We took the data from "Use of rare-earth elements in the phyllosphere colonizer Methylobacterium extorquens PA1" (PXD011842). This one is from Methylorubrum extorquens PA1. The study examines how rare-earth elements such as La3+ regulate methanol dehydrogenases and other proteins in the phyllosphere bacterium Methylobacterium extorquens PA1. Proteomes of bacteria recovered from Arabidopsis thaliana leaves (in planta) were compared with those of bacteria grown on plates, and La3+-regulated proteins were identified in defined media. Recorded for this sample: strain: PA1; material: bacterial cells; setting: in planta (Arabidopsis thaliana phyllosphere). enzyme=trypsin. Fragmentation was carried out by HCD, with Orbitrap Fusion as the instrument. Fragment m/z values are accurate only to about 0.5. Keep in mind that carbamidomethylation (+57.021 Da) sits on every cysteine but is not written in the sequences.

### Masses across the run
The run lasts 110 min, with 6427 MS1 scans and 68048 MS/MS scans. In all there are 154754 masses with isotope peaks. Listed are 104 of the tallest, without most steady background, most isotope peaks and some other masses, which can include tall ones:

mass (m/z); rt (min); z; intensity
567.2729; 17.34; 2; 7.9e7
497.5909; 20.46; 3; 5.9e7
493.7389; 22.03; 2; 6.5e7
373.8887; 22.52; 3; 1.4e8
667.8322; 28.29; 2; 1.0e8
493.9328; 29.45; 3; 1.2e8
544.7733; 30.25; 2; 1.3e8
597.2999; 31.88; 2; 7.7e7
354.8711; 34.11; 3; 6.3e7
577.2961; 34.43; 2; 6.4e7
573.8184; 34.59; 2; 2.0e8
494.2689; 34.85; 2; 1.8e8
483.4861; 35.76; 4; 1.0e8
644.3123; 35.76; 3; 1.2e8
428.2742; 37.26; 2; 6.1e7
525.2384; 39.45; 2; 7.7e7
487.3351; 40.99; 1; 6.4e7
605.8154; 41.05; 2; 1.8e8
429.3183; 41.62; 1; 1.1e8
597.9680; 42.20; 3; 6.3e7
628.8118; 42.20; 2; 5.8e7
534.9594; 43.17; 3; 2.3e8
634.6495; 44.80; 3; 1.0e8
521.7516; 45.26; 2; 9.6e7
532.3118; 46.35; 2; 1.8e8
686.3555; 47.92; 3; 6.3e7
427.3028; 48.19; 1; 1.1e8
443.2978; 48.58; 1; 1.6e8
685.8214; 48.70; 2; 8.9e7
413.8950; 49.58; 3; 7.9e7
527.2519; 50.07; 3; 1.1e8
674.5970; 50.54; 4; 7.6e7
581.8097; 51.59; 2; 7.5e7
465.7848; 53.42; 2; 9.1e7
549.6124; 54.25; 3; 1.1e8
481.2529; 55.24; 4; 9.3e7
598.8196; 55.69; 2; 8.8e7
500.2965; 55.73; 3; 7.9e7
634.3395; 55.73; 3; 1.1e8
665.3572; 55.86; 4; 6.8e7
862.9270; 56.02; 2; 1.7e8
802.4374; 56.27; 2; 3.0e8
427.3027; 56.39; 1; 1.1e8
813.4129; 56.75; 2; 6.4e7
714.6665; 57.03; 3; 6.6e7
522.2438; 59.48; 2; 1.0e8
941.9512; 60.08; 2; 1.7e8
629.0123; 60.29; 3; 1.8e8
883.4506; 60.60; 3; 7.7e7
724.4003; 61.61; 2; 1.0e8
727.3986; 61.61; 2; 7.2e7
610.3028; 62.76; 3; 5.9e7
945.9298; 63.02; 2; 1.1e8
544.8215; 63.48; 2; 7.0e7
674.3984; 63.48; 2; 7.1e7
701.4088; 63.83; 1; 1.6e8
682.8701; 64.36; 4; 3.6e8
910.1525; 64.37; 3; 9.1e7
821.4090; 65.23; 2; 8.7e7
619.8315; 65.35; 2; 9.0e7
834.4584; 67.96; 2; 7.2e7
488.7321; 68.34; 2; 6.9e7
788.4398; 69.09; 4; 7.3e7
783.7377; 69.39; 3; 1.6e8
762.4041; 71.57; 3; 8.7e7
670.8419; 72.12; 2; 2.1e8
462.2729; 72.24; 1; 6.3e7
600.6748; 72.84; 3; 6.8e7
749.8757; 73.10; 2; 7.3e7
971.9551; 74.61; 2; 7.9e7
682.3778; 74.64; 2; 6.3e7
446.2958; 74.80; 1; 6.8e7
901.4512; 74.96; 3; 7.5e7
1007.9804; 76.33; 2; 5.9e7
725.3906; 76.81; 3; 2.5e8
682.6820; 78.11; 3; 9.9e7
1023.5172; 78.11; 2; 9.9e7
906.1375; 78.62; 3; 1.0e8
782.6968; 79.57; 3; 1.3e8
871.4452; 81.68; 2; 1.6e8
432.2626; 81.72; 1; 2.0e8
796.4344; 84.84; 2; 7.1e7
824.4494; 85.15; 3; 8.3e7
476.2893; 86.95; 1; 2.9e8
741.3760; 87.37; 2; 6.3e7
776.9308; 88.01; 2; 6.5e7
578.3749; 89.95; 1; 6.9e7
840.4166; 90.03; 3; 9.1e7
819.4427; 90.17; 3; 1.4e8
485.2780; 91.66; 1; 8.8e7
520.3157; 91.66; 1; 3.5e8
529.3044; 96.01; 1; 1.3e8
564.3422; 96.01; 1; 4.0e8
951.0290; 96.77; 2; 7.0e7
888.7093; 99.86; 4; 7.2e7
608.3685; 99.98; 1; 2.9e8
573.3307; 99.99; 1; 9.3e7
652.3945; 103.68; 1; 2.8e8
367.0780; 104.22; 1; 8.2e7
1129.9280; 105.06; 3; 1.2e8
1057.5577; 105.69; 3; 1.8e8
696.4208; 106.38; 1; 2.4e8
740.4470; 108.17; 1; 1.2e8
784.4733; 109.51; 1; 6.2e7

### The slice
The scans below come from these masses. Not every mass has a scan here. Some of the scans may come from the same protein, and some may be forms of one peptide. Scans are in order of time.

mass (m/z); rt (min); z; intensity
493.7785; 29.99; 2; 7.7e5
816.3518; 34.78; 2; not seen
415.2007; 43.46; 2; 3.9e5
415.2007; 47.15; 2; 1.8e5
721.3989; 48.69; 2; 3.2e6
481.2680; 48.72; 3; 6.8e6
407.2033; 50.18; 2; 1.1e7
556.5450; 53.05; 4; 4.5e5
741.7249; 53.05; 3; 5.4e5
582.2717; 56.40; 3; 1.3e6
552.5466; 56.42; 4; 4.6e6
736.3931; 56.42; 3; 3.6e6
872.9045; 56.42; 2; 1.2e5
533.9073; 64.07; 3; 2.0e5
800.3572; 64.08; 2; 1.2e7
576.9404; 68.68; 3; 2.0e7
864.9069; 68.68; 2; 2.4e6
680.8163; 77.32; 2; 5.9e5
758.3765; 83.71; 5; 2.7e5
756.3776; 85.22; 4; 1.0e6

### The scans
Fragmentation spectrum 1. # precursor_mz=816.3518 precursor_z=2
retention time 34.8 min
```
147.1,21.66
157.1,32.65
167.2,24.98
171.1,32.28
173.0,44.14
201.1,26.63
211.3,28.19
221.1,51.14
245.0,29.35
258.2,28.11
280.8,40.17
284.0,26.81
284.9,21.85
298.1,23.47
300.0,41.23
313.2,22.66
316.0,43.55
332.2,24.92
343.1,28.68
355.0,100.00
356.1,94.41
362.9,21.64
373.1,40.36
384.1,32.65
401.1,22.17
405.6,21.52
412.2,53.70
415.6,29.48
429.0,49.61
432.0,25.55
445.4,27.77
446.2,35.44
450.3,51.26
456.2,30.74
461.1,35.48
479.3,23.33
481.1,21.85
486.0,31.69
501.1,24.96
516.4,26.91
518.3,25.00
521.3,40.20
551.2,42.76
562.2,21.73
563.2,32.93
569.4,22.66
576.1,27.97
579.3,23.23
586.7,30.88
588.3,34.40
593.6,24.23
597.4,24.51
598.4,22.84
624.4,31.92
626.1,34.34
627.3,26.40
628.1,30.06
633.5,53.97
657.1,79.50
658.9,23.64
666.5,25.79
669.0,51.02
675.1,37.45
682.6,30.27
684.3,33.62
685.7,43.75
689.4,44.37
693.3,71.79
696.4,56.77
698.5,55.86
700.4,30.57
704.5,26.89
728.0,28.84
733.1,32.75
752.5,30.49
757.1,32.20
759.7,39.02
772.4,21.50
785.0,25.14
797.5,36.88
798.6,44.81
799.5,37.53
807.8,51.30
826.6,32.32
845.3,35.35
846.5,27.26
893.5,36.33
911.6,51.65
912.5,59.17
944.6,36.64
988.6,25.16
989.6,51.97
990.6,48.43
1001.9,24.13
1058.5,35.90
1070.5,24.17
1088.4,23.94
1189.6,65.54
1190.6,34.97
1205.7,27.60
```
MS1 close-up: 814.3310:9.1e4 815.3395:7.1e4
Matches:
1) ISDEEM[+15.9949]NTVM[+15.9949]TAMK: 95%
Source protein: STAS/SEC14 domain-containing protein (BK022_08725, A0A1S1P1V3, Methylorubrum extorquens)
Peak annotations: 147.1 -> y1+, 450.3 -> y4+, 597.4 -> y5+, 696.4 -> y6+, 797.5 -> y7+, 911.6 -> y8+, 1058.5 -> y9+, 658.9 -> y11++, 201.1 -> b2+, 445.4 -> b4+, 332.2 -> y3-NH3+, 579.3 -> y5-H2O+, 298.1 -> b3-H2O+, 173.0 -> a2+, 807.8 -> p-H2O++

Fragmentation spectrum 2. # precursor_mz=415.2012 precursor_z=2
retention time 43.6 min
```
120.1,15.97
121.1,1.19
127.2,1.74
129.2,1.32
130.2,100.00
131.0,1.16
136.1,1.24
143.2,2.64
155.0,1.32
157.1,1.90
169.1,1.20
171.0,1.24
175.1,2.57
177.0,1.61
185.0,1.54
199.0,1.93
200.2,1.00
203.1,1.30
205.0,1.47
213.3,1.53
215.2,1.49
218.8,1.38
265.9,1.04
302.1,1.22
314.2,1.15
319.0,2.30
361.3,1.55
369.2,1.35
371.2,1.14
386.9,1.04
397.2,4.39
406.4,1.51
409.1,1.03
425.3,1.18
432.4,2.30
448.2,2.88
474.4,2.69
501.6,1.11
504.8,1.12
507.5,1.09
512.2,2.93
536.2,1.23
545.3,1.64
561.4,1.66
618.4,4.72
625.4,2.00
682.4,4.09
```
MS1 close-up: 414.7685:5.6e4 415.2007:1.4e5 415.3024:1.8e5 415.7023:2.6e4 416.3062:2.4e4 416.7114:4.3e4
Matches:
1) FGISMM[+15.9949]K: 75%
2) FGISM[+15.9949]MK: 20%
Same sequence; the site is what is uncertain.
Source protein: STAS/SEC14 domain-containing protein (BK022_08725, A0A1S1P1V3, Methylorubrum extorquens)
Peak annotations, assuming the first: 512.2 -> y4+, 682.4 -> y6+, 130.2 -> y1-NH3+

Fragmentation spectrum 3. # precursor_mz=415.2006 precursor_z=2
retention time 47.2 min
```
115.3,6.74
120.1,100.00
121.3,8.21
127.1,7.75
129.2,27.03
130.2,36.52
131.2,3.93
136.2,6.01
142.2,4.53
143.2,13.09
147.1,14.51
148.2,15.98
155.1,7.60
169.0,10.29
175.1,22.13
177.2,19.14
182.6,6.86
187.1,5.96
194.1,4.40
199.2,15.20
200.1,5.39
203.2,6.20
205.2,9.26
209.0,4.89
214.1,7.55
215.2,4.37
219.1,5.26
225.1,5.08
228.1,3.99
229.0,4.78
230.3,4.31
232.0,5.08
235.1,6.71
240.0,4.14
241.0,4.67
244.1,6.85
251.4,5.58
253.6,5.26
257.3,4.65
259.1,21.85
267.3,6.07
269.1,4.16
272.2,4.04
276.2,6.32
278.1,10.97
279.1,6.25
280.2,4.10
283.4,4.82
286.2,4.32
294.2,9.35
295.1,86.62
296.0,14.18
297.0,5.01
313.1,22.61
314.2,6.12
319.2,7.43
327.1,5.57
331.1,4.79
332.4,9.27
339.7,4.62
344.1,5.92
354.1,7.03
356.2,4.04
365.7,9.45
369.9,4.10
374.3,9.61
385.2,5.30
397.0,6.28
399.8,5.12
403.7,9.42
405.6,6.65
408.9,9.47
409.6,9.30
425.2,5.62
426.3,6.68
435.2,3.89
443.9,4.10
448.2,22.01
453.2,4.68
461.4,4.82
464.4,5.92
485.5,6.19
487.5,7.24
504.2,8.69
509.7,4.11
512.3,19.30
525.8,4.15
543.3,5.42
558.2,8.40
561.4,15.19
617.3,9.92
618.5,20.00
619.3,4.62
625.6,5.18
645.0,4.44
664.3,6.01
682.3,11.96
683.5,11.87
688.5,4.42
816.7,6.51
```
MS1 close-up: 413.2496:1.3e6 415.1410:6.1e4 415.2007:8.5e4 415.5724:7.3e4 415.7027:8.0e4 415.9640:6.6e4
Matches:
1) FGISMM[+15.9949]K: 75%
2) FGISM[+15.9949]MK: 25%
Same sequence; the site is what is uncertain.
Source protein: STAS/SEC14 domain-containing protein (BK022_08725, A0A1S1P1V3, Methylorubrum extorquens)
Peak annotations, assuming the first: 147.1 -> y1+, 294.2 -> y2+, 425.2 -> y3+, 512.3 -> y4+, 682.3 -> y6+, 205.2 -> b2+, 129.2 -> y1-H2O+, 130.2 -> y1-NH3+, 187.1 -> b2-H2O+, 177.2 -> a2+

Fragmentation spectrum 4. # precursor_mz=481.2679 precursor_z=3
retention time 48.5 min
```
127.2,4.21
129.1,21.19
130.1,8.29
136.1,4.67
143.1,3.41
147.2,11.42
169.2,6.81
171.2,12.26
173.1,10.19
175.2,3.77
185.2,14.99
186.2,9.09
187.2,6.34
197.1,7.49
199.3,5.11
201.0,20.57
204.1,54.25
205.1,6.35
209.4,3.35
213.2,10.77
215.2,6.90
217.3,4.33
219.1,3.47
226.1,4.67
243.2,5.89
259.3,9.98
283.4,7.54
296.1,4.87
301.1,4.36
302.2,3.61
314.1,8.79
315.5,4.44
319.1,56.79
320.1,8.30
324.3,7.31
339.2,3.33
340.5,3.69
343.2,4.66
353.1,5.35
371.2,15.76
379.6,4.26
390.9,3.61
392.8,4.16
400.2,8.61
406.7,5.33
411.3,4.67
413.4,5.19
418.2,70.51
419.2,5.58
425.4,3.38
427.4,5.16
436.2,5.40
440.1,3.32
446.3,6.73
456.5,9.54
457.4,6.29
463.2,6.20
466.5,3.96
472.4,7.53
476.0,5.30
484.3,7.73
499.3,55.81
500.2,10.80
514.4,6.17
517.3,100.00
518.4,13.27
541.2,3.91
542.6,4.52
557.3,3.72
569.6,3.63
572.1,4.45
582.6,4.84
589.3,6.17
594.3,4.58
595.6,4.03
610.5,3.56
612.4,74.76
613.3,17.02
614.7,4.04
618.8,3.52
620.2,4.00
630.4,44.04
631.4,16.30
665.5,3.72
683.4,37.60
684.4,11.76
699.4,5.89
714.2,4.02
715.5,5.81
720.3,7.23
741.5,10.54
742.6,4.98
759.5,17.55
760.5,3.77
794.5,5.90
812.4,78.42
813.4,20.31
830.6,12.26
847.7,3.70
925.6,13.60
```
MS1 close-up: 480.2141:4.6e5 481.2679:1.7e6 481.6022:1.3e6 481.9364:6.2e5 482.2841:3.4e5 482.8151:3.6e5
Matches:
1) KPDSAIAEIVVDGK: 99%
Source protein: STAS/SEC14 domain-containing protein (BK022_08725, A0A1S1P1V3, Methylorubrum extorquens)
Peak annotations: 147.2 -> y1+, 204.1 -> y2+, 319.1 -> y3+, 418.2 -> y4+, 517.3 -> y5+, 259.3 -> y5++, 630.4 -> y6+, 759.5 -> y7+, 830.6 -> y8+, 226.1 -> b2+, 171.2 -> b3++, 499.3 -> b5+, 612.4 -> b6+, 683.4 -> b7+, 812.4 -> b8+, 129.1 -> y1-H2O+, 301.1 -> y3-H2O+, 594.3 -> b6-H2O+, 400.2 -> y4-H2O+ or a4+, 925.6 -> b9+ or y9-H2O+, 419.2 -> y4+ 13C, 500.2 -> b5+ 13C, 518.4 -> y5+ 13C, 613.3 -> b6+ 13C, 631.4 -> y6+ 13C, 684.4 -> b7+ 13C, 760.5 -> y7+ 13C, 813.4 -> b8+ 13C

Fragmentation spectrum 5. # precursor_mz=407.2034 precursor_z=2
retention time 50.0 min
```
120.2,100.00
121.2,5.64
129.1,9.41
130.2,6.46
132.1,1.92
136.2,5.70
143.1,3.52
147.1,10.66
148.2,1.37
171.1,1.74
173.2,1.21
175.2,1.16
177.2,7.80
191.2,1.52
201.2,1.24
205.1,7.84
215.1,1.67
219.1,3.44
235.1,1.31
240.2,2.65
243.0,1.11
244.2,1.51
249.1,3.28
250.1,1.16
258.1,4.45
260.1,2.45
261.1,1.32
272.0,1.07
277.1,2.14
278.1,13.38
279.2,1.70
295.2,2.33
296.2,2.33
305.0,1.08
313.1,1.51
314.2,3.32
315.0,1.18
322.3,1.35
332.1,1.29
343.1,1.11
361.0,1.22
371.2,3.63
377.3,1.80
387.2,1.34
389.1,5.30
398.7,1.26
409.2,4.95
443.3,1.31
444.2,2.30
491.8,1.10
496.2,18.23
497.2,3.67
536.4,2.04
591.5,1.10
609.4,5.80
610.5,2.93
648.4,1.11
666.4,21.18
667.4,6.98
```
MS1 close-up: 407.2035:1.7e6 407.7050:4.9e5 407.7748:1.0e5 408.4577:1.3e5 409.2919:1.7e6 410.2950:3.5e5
Matches:
1) FGISMMK: 99%
Source protein: STAS/SEC14 domain-containing protein (BK022_08725, A0A1S1P1V3, Methylorubrum extorquens)
Peak annotations: 147.1 -> y1+, 278.1 -> y2+, 409.2 -> y3+, 496.2 -> y4+, 609.4 -> y5+, 666.4 -> y6+, 205.1 -> b2+, 129.1 -> y1-H2O+, 260.1 -> y2-H2O+, 177.2 -> a2+, 497.2 -> y4+ 13C, 610.5 -> y5+ 13C

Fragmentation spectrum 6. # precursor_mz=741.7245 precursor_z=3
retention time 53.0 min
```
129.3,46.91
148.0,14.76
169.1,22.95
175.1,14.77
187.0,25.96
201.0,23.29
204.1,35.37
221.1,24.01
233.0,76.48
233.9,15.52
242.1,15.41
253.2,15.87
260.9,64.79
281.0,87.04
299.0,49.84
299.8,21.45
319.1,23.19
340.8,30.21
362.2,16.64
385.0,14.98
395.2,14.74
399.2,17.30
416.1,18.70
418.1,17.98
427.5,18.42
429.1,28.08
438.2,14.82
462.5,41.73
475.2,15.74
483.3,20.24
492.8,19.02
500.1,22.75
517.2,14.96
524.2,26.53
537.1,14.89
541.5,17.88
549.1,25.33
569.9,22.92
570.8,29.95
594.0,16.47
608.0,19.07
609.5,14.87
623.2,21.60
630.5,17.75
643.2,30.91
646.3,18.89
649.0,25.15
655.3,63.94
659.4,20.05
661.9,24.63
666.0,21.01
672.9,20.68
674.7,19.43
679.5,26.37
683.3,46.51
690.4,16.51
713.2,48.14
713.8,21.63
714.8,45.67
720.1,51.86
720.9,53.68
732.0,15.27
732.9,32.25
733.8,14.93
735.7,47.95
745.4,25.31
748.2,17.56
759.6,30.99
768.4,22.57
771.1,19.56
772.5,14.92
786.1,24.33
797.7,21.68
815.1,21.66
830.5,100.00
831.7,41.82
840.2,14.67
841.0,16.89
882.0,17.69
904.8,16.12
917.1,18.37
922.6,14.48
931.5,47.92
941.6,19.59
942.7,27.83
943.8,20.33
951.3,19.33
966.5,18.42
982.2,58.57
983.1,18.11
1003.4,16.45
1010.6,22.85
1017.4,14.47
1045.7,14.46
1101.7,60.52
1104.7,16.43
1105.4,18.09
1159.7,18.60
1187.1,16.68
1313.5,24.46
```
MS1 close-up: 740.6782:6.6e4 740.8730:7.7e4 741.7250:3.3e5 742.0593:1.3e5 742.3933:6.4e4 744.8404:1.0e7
Compared with scan 4, the neutral mass is about 781.37 Da heavier. Shared peaks include that scan's y2+, y3+, y5+, y6+, y7+ and y8+.
Matches:
1) M[+15.9949]LTYEKKPDSAIAEIVVDGK: 99%
Source protein: STAS/SEC14 domain-containing protein (BK022_08725, A0A1S1P1V3, Methylorubrum extorquens)
Peak annotations: 204.1 -> y2+, 319.1 -> y3+, 517.2 -> y5+, 630.5 -> y6+, 759.6 -> y7+, 830.5 -> y8+, 1101.7 -> y11+, 931.5 -> y17++, 982.2 -> y18++, 655.3 -> y18+++, 260.9 -> b2+, 362.2 -> b3+, 732.9 -> b13++, 797.7 -> b14++, 1010.6 -> b18++, 129.3 -> y1-H2O+, 233.0 -> a2+, 735.7 -> p-H2O+++, 831.7 -> y8+ 13C

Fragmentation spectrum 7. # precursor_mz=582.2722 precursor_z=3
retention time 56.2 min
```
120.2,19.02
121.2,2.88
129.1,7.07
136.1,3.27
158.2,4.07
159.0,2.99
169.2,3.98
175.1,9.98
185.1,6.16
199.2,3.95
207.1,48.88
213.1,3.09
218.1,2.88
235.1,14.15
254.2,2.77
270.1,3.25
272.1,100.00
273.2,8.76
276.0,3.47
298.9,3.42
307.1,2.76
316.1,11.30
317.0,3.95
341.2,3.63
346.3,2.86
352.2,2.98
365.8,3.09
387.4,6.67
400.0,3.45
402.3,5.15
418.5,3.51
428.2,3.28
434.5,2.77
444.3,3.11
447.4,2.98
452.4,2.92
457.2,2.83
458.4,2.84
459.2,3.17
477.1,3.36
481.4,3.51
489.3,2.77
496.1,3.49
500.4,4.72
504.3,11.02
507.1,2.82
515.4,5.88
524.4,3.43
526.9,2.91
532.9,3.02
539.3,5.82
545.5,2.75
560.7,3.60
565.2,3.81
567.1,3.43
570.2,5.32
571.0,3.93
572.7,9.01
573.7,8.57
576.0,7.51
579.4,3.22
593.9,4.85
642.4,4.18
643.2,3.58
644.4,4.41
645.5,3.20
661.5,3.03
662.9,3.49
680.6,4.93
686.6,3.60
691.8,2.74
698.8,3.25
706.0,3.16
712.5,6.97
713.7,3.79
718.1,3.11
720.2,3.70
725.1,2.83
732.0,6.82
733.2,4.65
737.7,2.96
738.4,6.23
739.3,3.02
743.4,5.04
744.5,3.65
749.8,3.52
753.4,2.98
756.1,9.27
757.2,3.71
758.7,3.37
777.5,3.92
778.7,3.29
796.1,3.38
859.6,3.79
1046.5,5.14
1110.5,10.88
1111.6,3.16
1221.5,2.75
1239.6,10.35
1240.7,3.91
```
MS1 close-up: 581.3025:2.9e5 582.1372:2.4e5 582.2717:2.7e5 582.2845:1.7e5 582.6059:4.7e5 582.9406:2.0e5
Matches:
1) SFEGM[+15.9949]EPAAFFKDPR: 95%
Source protein: STAS/SEC14 domain-containing protein (BK022_08725, A0A1S1P1V3, Methylorubrum extorquens)
Peak annotations: 175.1 -> y1+, 272.1 -> y2+, 515.4 -> y4+, 756.1 -> y13++, 504.3 -> y13+++, 235.1 -> b2+, 207.1 -> a2+, 120.2 -> imm(F)

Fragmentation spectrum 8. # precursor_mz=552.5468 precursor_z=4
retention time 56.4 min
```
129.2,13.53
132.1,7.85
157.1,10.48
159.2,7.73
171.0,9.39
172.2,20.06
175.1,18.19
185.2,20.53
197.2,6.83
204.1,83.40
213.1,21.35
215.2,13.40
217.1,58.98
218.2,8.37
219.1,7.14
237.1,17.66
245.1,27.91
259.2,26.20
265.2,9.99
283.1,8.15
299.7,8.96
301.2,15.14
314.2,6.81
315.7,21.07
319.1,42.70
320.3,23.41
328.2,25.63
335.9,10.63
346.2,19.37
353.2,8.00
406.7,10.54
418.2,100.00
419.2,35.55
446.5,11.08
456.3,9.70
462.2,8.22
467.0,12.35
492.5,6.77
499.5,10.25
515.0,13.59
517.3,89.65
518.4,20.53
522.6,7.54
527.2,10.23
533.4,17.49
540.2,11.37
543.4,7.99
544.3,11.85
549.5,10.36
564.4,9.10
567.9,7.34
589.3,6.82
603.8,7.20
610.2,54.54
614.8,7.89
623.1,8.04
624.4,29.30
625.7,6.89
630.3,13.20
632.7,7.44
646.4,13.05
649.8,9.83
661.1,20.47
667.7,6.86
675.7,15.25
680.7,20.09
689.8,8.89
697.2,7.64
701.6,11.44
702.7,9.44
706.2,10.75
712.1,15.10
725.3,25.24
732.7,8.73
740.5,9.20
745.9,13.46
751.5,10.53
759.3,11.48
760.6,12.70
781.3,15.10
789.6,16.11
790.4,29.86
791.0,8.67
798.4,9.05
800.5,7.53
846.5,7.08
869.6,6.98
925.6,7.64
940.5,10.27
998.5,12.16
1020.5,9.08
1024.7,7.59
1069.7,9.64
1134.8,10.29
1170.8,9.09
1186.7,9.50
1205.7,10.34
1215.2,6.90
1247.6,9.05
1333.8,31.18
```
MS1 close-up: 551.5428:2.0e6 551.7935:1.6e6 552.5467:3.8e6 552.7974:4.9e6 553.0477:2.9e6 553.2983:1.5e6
Relative to scan 6, the neutral mass is about 15.99 Da lighter. Recurring here: that scan's y2+, y3+, y5+, y6+ and y7+. Moved by the same mass, divided by the ion's charge: scan 6's b2+ to 245.1, b3+ to 346.2, b14++ to 789.6.
Matches:
1) MLTYEKKPDSAIAEIVVDGK: 99%
Source protein: STAS/SEC14 domain-containing protein (BK022_08725, A0A1S1P1V3, Methylorubrum extorquens)
Peak annotations: 204.1 -> y2+, 319.1 -> y3+, 418.2 -> y4+, 517.3 -> y5+, 259.2 -> y5++, 630.3 -> y6+, 315.7 -> y6++, 759.3 -> y7+, 245.1 -> b2+, 346.2 -> b3+, 632.7 -> b11++, 689.8 -> b12++, 789.6 -> b14++, 925.6 -> y9-H2O+, 217.1 -> a2+, 419.2 -> y4+ 13C, 518.4 -> y5+ 13C

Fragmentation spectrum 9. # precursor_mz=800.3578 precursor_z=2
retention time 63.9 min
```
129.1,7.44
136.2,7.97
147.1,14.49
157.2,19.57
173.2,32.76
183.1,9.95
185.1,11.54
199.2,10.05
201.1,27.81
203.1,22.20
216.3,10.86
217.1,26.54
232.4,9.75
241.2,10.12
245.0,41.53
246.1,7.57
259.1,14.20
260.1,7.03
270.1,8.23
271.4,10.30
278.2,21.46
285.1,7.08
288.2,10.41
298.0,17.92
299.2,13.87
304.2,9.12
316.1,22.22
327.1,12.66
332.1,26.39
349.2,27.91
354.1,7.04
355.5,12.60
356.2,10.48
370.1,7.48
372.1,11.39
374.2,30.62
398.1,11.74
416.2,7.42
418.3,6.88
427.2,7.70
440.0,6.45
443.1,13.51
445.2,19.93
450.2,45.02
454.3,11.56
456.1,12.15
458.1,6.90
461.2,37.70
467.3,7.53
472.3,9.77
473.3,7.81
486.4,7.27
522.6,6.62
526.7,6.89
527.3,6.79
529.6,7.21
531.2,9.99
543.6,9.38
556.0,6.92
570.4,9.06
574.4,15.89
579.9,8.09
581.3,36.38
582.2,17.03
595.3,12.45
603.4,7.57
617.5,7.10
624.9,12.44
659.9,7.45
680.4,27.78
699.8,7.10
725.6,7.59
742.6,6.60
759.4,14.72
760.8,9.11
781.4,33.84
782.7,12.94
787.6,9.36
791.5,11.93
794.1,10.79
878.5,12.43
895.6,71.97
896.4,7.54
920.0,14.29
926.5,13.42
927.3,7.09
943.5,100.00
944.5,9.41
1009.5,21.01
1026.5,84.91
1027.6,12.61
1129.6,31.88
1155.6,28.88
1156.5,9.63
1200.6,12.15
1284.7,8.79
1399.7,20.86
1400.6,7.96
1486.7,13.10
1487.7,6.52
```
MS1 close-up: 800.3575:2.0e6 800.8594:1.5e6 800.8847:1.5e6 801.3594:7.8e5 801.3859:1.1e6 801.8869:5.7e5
Against scan 1, this peptide measures about 31.99 Da lighter. The peaks in common include that scan's b2+, b4+, y1+ and y4+. Shifted by that mass: that scan's y9+ to 1026.5.
Matches:
1) ISDEEMNTVMTAMK: 99%
Source protein: STAS/SEC14 domain-containing protein (BK022_08725, A0A1S1P1V3, Methylorubrum extorquens)
Peak annotations: 147.1 -> y1+, 278.2 -> y2+, 349.2 -> y3+, 450.2 -> y4+, 581.3 -> y5+, 680.4 -> y6+, 781.4 -> y7+, 895.6 -> y8+, 1026.5 -> y9+, 1155.6 -> y10+, 1284.7 -> y11+, 1399.7 -> y12+, 1486.7 -> y13+, 201.1 -> b2+, 316.1 -> b3+, 445.2 -> b4+, 574.4 -> b5+, 129.1 -> y1-H2O+, 332.1 -> y3-NH3+, 1009.5 -> y9-NH3+, 183.1 -> b2-H2O+, 298.0 -> b3-H2O+, 427.2 -> b4-H2O+, 173.2 -> a2+, 288.2 -> a3+, 791.5 -> p-H2O++, 582.2 -> y5+ 13C, 896.4 -> y8+ 13C, 1027.6 -> y9+ 13C, 1156.5 -> y10+ 13C, 1400.6 -> y12+ 13C, 1487.7 -> y13+ 13C

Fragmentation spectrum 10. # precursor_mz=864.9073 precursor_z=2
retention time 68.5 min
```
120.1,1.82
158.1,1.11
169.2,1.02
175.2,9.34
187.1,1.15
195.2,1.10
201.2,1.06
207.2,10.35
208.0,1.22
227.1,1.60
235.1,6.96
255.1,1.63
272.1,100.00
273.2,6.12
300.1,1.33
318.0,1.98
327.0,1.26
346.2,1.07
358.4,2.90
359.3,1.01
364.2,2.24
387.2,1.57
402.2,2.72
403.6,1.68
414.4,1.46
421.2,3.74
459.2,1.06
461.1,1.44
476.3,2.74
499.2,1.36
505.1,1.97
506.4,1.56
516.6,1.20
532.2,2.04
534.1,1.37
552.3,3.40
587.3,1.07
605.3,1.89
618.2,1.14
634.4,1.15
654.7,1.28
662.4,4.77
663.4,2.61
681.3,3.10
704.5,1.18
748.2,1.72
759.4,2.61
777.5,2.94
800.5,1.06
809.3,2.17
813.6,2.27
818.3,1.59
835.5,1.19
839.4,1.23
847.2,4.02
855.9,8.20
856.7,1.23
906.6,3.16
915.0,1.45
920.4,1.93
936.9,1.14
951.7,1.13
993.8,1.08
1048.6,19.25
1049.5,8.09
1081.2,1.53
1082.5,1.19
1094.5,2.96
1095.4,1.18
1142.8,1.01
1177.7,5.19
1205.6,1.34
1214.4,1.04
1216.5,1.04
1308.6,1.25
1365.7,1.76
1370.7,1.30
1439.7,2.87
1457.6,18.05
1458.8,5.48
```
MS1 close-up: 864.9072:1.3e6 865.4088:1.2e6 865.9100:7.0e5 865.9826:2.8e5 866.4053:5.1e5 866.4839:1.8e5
Against scan 7, the neutral mass is about 15.99 Da lighter. Shared peaks include scan 7's b2+, y1+ and y2+.
Matches:
1) SFEGMEPAAFFKDPR: 99%
Source protein: STAS/SEC14 domain-containing protein (BK022_08725, A0A1S1P1V3, Methylorubrum extorquens)
Peak annotations: 175.2 -> y1+, 272.1 -> y2+, 662.4 -> y5+, 809.3 -> y6+, 476.3 -> y8++, 1048.6 -> y9+, 1177.7 -> y10+, 235.1 -> b2+, 364.2 -> b3+, 421.2 -> b4+, 552.3 -> b5+, 681.3 -> b6+, 1457.6 -> b13+, 1439.7 -> b13-H2O+, 207.2 -> a2+, 855.9 -> p-H2O++, 1049.5 -> y9+ 13C, 1458.8 -> b13+ 13C

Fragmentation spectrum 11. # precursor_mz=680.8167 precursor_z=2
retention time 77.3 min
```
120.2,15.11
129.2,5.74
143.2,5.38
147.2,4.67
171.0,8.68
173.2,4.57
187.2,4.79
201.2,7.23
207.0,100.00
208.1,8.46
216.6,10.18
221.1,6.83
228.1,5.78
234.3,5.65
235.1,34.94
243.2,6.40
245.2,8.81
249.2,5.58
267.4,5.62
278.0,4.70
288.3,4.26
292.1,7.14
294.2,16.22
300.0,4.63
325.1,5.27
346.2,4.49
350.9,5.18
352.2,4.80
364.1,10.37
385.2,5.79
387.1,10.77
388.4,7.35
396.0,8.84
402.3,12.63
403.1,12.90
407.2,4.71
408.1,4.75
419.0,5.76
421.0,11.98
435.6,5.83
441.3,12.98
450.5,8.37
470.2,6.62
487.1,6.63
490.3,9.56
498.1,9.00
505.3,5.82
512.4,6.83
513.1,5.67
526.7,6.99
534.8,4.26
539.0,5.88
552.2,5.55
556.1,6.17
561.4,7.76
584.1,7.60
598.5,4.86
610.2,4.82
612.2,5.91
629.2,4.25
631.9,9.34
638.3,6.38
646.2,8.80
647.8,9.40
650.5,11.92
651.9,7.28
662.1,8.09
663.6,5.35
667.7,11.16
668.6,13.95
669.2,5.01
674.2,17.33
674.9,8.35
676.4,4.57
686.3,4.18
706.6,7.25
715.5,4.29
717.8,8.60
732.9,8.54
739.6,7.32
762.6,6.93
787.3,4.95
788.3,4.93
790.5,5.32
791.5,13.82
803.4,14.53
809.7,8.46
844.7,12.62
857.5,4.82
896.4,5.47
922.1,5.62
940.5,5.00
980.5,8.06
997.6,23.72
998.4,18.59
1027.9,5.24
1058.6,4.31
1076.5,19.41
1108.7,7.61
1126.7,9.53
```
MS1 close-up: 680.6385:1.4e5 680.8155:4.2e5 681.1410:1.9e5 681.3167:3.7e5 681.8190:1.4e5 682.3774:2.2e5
Compared with scan 10, this peptide measures about 368.18 Da lighter. The peaks in common include that scan's b2+, b3+, b4+ and b5+. Moved by the same mass: that scan's y5+ to 294.2 (y2+ here), y6+ to 441.3 (y3+ here), y10+ to 809.7 (y7+ here).
Matches:
1) SFEGMEPAAFFK: 99%
Source protein: STAS/SEC14 domain-containing protein (BK022_08725, A0A1S1P1V3, Methylorubrum extorquens)
Peak annotations: 147.2 -> y1+, 294.2 -> y2+, 441.3 -> y3+, 512.4 -> y4+, 809.7 -> y7+, 940.5 -> y8+, 997.6 -> y9+, 1126.7 -> y10+, 235.1 -> b2+, 364.1 -> b3+, 421.0 -> b4+, 552.2 -> b5+, 129.2 -> y1-H2O+, 791.5 -> y7-H2O+, 980.5 -> y9-NH3+, 346.2 -> b3-H2O+, 403.1 -> b4-H2O+, 207.0 -> a2+, 120.2 -> imm(F), 998.4 -> y9+ 13C

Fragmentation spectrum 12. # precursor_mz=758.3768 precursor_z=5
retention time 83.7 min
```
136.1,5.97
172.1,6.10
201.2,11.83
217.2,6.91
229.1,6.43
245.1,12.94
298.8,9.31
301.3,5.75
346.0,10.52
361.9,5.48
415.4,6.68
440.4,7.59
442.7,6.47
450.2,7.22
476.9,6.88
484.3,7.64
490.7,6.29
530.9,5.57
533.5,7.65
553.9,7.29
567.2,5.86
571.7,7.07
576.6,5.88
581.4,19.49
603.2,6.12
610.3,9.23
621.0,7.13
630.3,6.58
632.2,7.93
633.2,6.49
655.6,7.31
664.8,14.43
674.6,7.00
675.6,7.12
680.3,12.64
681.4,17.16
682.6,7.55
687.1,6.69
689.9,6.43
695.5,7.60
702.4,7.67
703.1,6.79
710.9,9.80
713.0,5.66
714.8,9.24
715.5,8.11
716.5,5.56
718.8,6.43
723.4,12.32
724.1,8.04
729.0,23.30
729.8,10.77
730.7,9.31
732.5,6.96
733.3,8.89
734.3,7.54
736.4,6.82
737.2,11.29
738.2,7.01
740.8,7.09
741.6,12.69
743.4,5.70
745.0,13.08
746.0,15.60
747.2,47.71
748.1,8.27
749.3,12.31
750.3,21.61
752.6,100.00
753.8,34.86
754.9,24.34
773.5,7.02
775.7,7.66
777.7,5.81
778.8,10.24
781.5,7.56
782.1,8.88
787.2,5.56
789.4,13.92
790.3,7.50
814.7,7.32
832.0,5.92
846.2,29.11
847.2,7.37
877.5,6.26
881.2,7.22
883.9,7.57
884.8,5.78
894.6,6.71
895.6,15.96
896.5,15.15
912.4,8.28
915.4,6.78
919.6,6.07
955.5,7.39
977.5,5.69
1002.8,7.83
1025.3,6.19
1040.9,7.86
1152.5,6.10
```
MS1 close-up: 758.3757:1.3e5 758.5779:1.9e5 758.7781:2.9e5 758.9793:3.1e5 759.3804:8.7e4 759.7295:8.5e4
Compared with scan 8, this peptide measures about 1580.69 Da heavier. Shared peaks include that scan's b2+, b3+ and b14++.
Matches:
1) MLTYEKKPDSAIAEIVVDGKISDEEMNTVMTAMK: 98%
Source protein: STAS/SEC14 domain-containing protein (BK022_08725, A0A1S1P1V3, Methylorubrum extorquens)
Peak annotations: 450.2 -> y4+, 581.4 -> y5+, 680.3 -> y6+, 781.5 -> y7+, 245.1 -> b2+, 346.0 -> b3+, 894.6 -> b7+, 789.4 -> b14++, 846.2 -> b15++, 749.3 -> b6-NH3+, 610.3 -> a5+, 895.6 -> b16++ or y8+, 136.1 -> imm(Y)

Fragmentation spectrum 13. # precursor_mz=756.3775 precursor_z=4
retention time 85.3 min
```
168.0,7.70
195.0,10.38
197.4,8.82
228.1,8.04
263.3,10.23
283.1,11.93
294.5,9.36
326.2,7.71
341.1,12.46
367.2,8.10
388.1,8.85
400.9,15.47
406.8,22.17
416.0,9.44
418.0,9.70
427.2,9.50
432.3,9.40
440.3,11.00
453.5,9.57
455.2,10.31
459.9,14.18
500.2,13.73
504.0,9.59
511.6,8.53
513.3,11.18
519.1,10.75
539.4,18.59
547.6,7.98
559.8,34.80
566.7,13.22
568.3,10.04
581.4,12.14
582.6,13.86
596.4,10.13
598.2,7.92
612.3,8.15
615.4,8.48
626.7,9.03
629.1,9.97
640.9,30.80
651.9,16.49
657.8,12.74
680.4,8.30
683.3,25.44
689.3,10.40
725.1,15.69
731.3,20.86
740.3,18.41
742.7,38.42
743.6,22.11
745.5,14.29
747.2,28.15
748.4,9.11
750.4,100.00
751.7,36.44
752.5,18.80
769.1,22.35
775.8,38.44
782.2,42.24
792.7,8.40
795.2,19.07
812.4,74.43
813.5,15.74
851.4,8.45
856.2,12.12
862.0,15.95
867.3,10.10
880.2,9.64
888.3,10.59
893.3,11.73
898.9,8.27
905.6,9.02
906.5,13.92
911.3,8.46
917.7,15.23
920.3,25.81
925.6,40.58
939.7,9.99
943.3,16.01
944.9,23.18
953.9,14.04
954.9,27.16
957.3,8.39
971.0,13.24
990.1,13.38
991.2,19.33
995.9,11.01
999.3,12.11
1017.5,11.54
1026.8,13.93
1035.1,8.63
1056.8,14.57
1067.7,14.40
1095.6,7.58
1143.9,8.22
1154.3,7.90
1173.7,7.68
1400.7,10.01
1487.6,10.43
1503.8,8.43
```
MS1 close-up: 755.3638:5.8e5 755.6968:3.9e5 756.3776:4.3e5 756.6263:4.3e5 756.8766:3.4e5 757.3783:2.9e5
Compared with scan 12, the neutral mass is about 765.37 Da lighter. Recurring here: scan 12's y5+ and y6+. Shifted by that mass, divided by the ion's charge: that scan's b14++ to 406.8 (b8++ here).
Matches:
1) KPDSAIAEIVVDGKISDEEMNTVMTAMK: 90%
Source protein: STAS/SEC14 domain-containing protein (BK022_08725, A0A1S1P1V3, Methylorubrum extorquens)
Peak annotations: 581.4 -> y5+, 680.4 -> y6+, 893.3 -> y16++, 612.3 -> b6+, 683.3 -> b7+, 406.8 -> b8++, 925.6 -> b9+, 769.1 -> b15++, 999.3 -> b19++, 432.3 -> y4-H2O+, 1095.6 -> a11+, 341.1 -> b3+ or y6++, 812.4 -> b8+ or b16++, 751.7 -> p-H2O++++

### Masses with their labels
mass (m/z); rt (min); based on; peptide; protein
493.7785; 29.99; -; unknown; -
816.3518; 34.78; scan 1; ISDEEM[+15.9949]NTVM[+15.9949]TAMK; STAS/SEC14 domain-containing protein (A0A1S1P1V3)
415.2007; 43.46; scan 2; FGISMM[+15.9949]K (site uncertain); STAS/SEC14 domain-containing protein (A0A1S1P1V3)
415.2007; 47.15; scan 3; FGISMM[+15.9949]K (site uncertain); STAS/SEC14 domain-containing protein (A0A1S1P1V3)
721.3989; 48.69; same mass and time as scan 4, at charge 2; KPDSAIAEIVVDGK; STAS/SEC14 domain-containing protein (A0A1S1P1V3)
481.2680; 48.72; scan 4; KPDSAIAEIVVDGK; STAS/SEC14 domain-containing protein (A0A1S1P1V3)
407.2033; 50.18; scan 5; FGISMMK; STAS/SEC14 domain-containing protein (A0A1S1P1V3)
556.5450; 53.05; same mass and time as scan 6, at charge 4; M[+15.9949]LTYEKKPDSAIAEIVVDGK; STAS/SEC14 domain-containing protein (A0A1S1P1V3)
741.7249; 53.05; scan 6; M[+15.9949]LTYEKKPDSAIAEIVVDGK; STAS/SEC14 domain-containing protein (A0A1S1P1V3)
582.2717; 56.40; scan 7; SFEGM[+15.9949]EPAAFFKDPR; STAS/SEC14 domain-containing protein (A0A1S1P1V3)
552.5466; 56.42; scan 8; MLTYEKKPDSAIAEIVVDGK; STAS/SEC14 domain-containing protein (A0A1S1P1V3)
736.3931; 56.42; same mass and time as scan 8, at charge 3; MLTYEKKPDSAIAEIVVDGK; STAS/SEC14 domain-containing protein (A0A1S1P1V3)
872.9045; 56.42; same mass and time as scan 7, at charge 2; SFEGM[+15.9949]EPAAFFKDPR; STAS/SEC14 domain-containing protein (A0A1S1P1V3)
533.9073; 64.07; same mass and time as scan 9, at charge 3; ISDEEMNTVMTAMK; STAS/SEC14 domain-containing protein (A0A1S1P1V3)
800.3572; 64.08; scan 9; ISDEEMNTVMTAMK; STAS/SEC14 domain-containing protein (A0A1S1P1V3)
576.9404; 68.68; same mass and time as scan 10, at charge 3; SFEGMEPAAFFKDPR; STAS/SEC14 domain-containing protein (A0A1S1P1V3)
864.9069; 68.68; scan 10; SFEGMEPAAFFKDPR; STAS/SEC14 domain-containing protein (A0A1S1P1V3)
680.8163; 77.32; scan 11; SFEGMEPAAFFK; STAS/SEC14 domain-containing protein (A0A1S1P1V3)
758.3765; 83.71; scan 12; MLTYEKKPDSAIAEIVVDGKISDEEMNTVMTAMK; STAS/SEC14 domain-containing protein (A0A1S1P1V3)
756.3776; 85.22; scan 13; KPDSAIAEIVVDGKISDEEMNTVMTAMK; STAS/SEC14 domain-containing protein (A0A1S1P1V3)

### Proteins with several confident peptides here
- Scans 1, 2, 3, 4, 5, 6, 7, 8, 9, 10, 11, 12 and 13: 8 peptides of STAS/SEC14 domain-containing protein (BK022_08725, A0A1S1P1V3, Methylorubrum extorquens). These scans cover residues 1-34 and 51-72 of its 120 residues.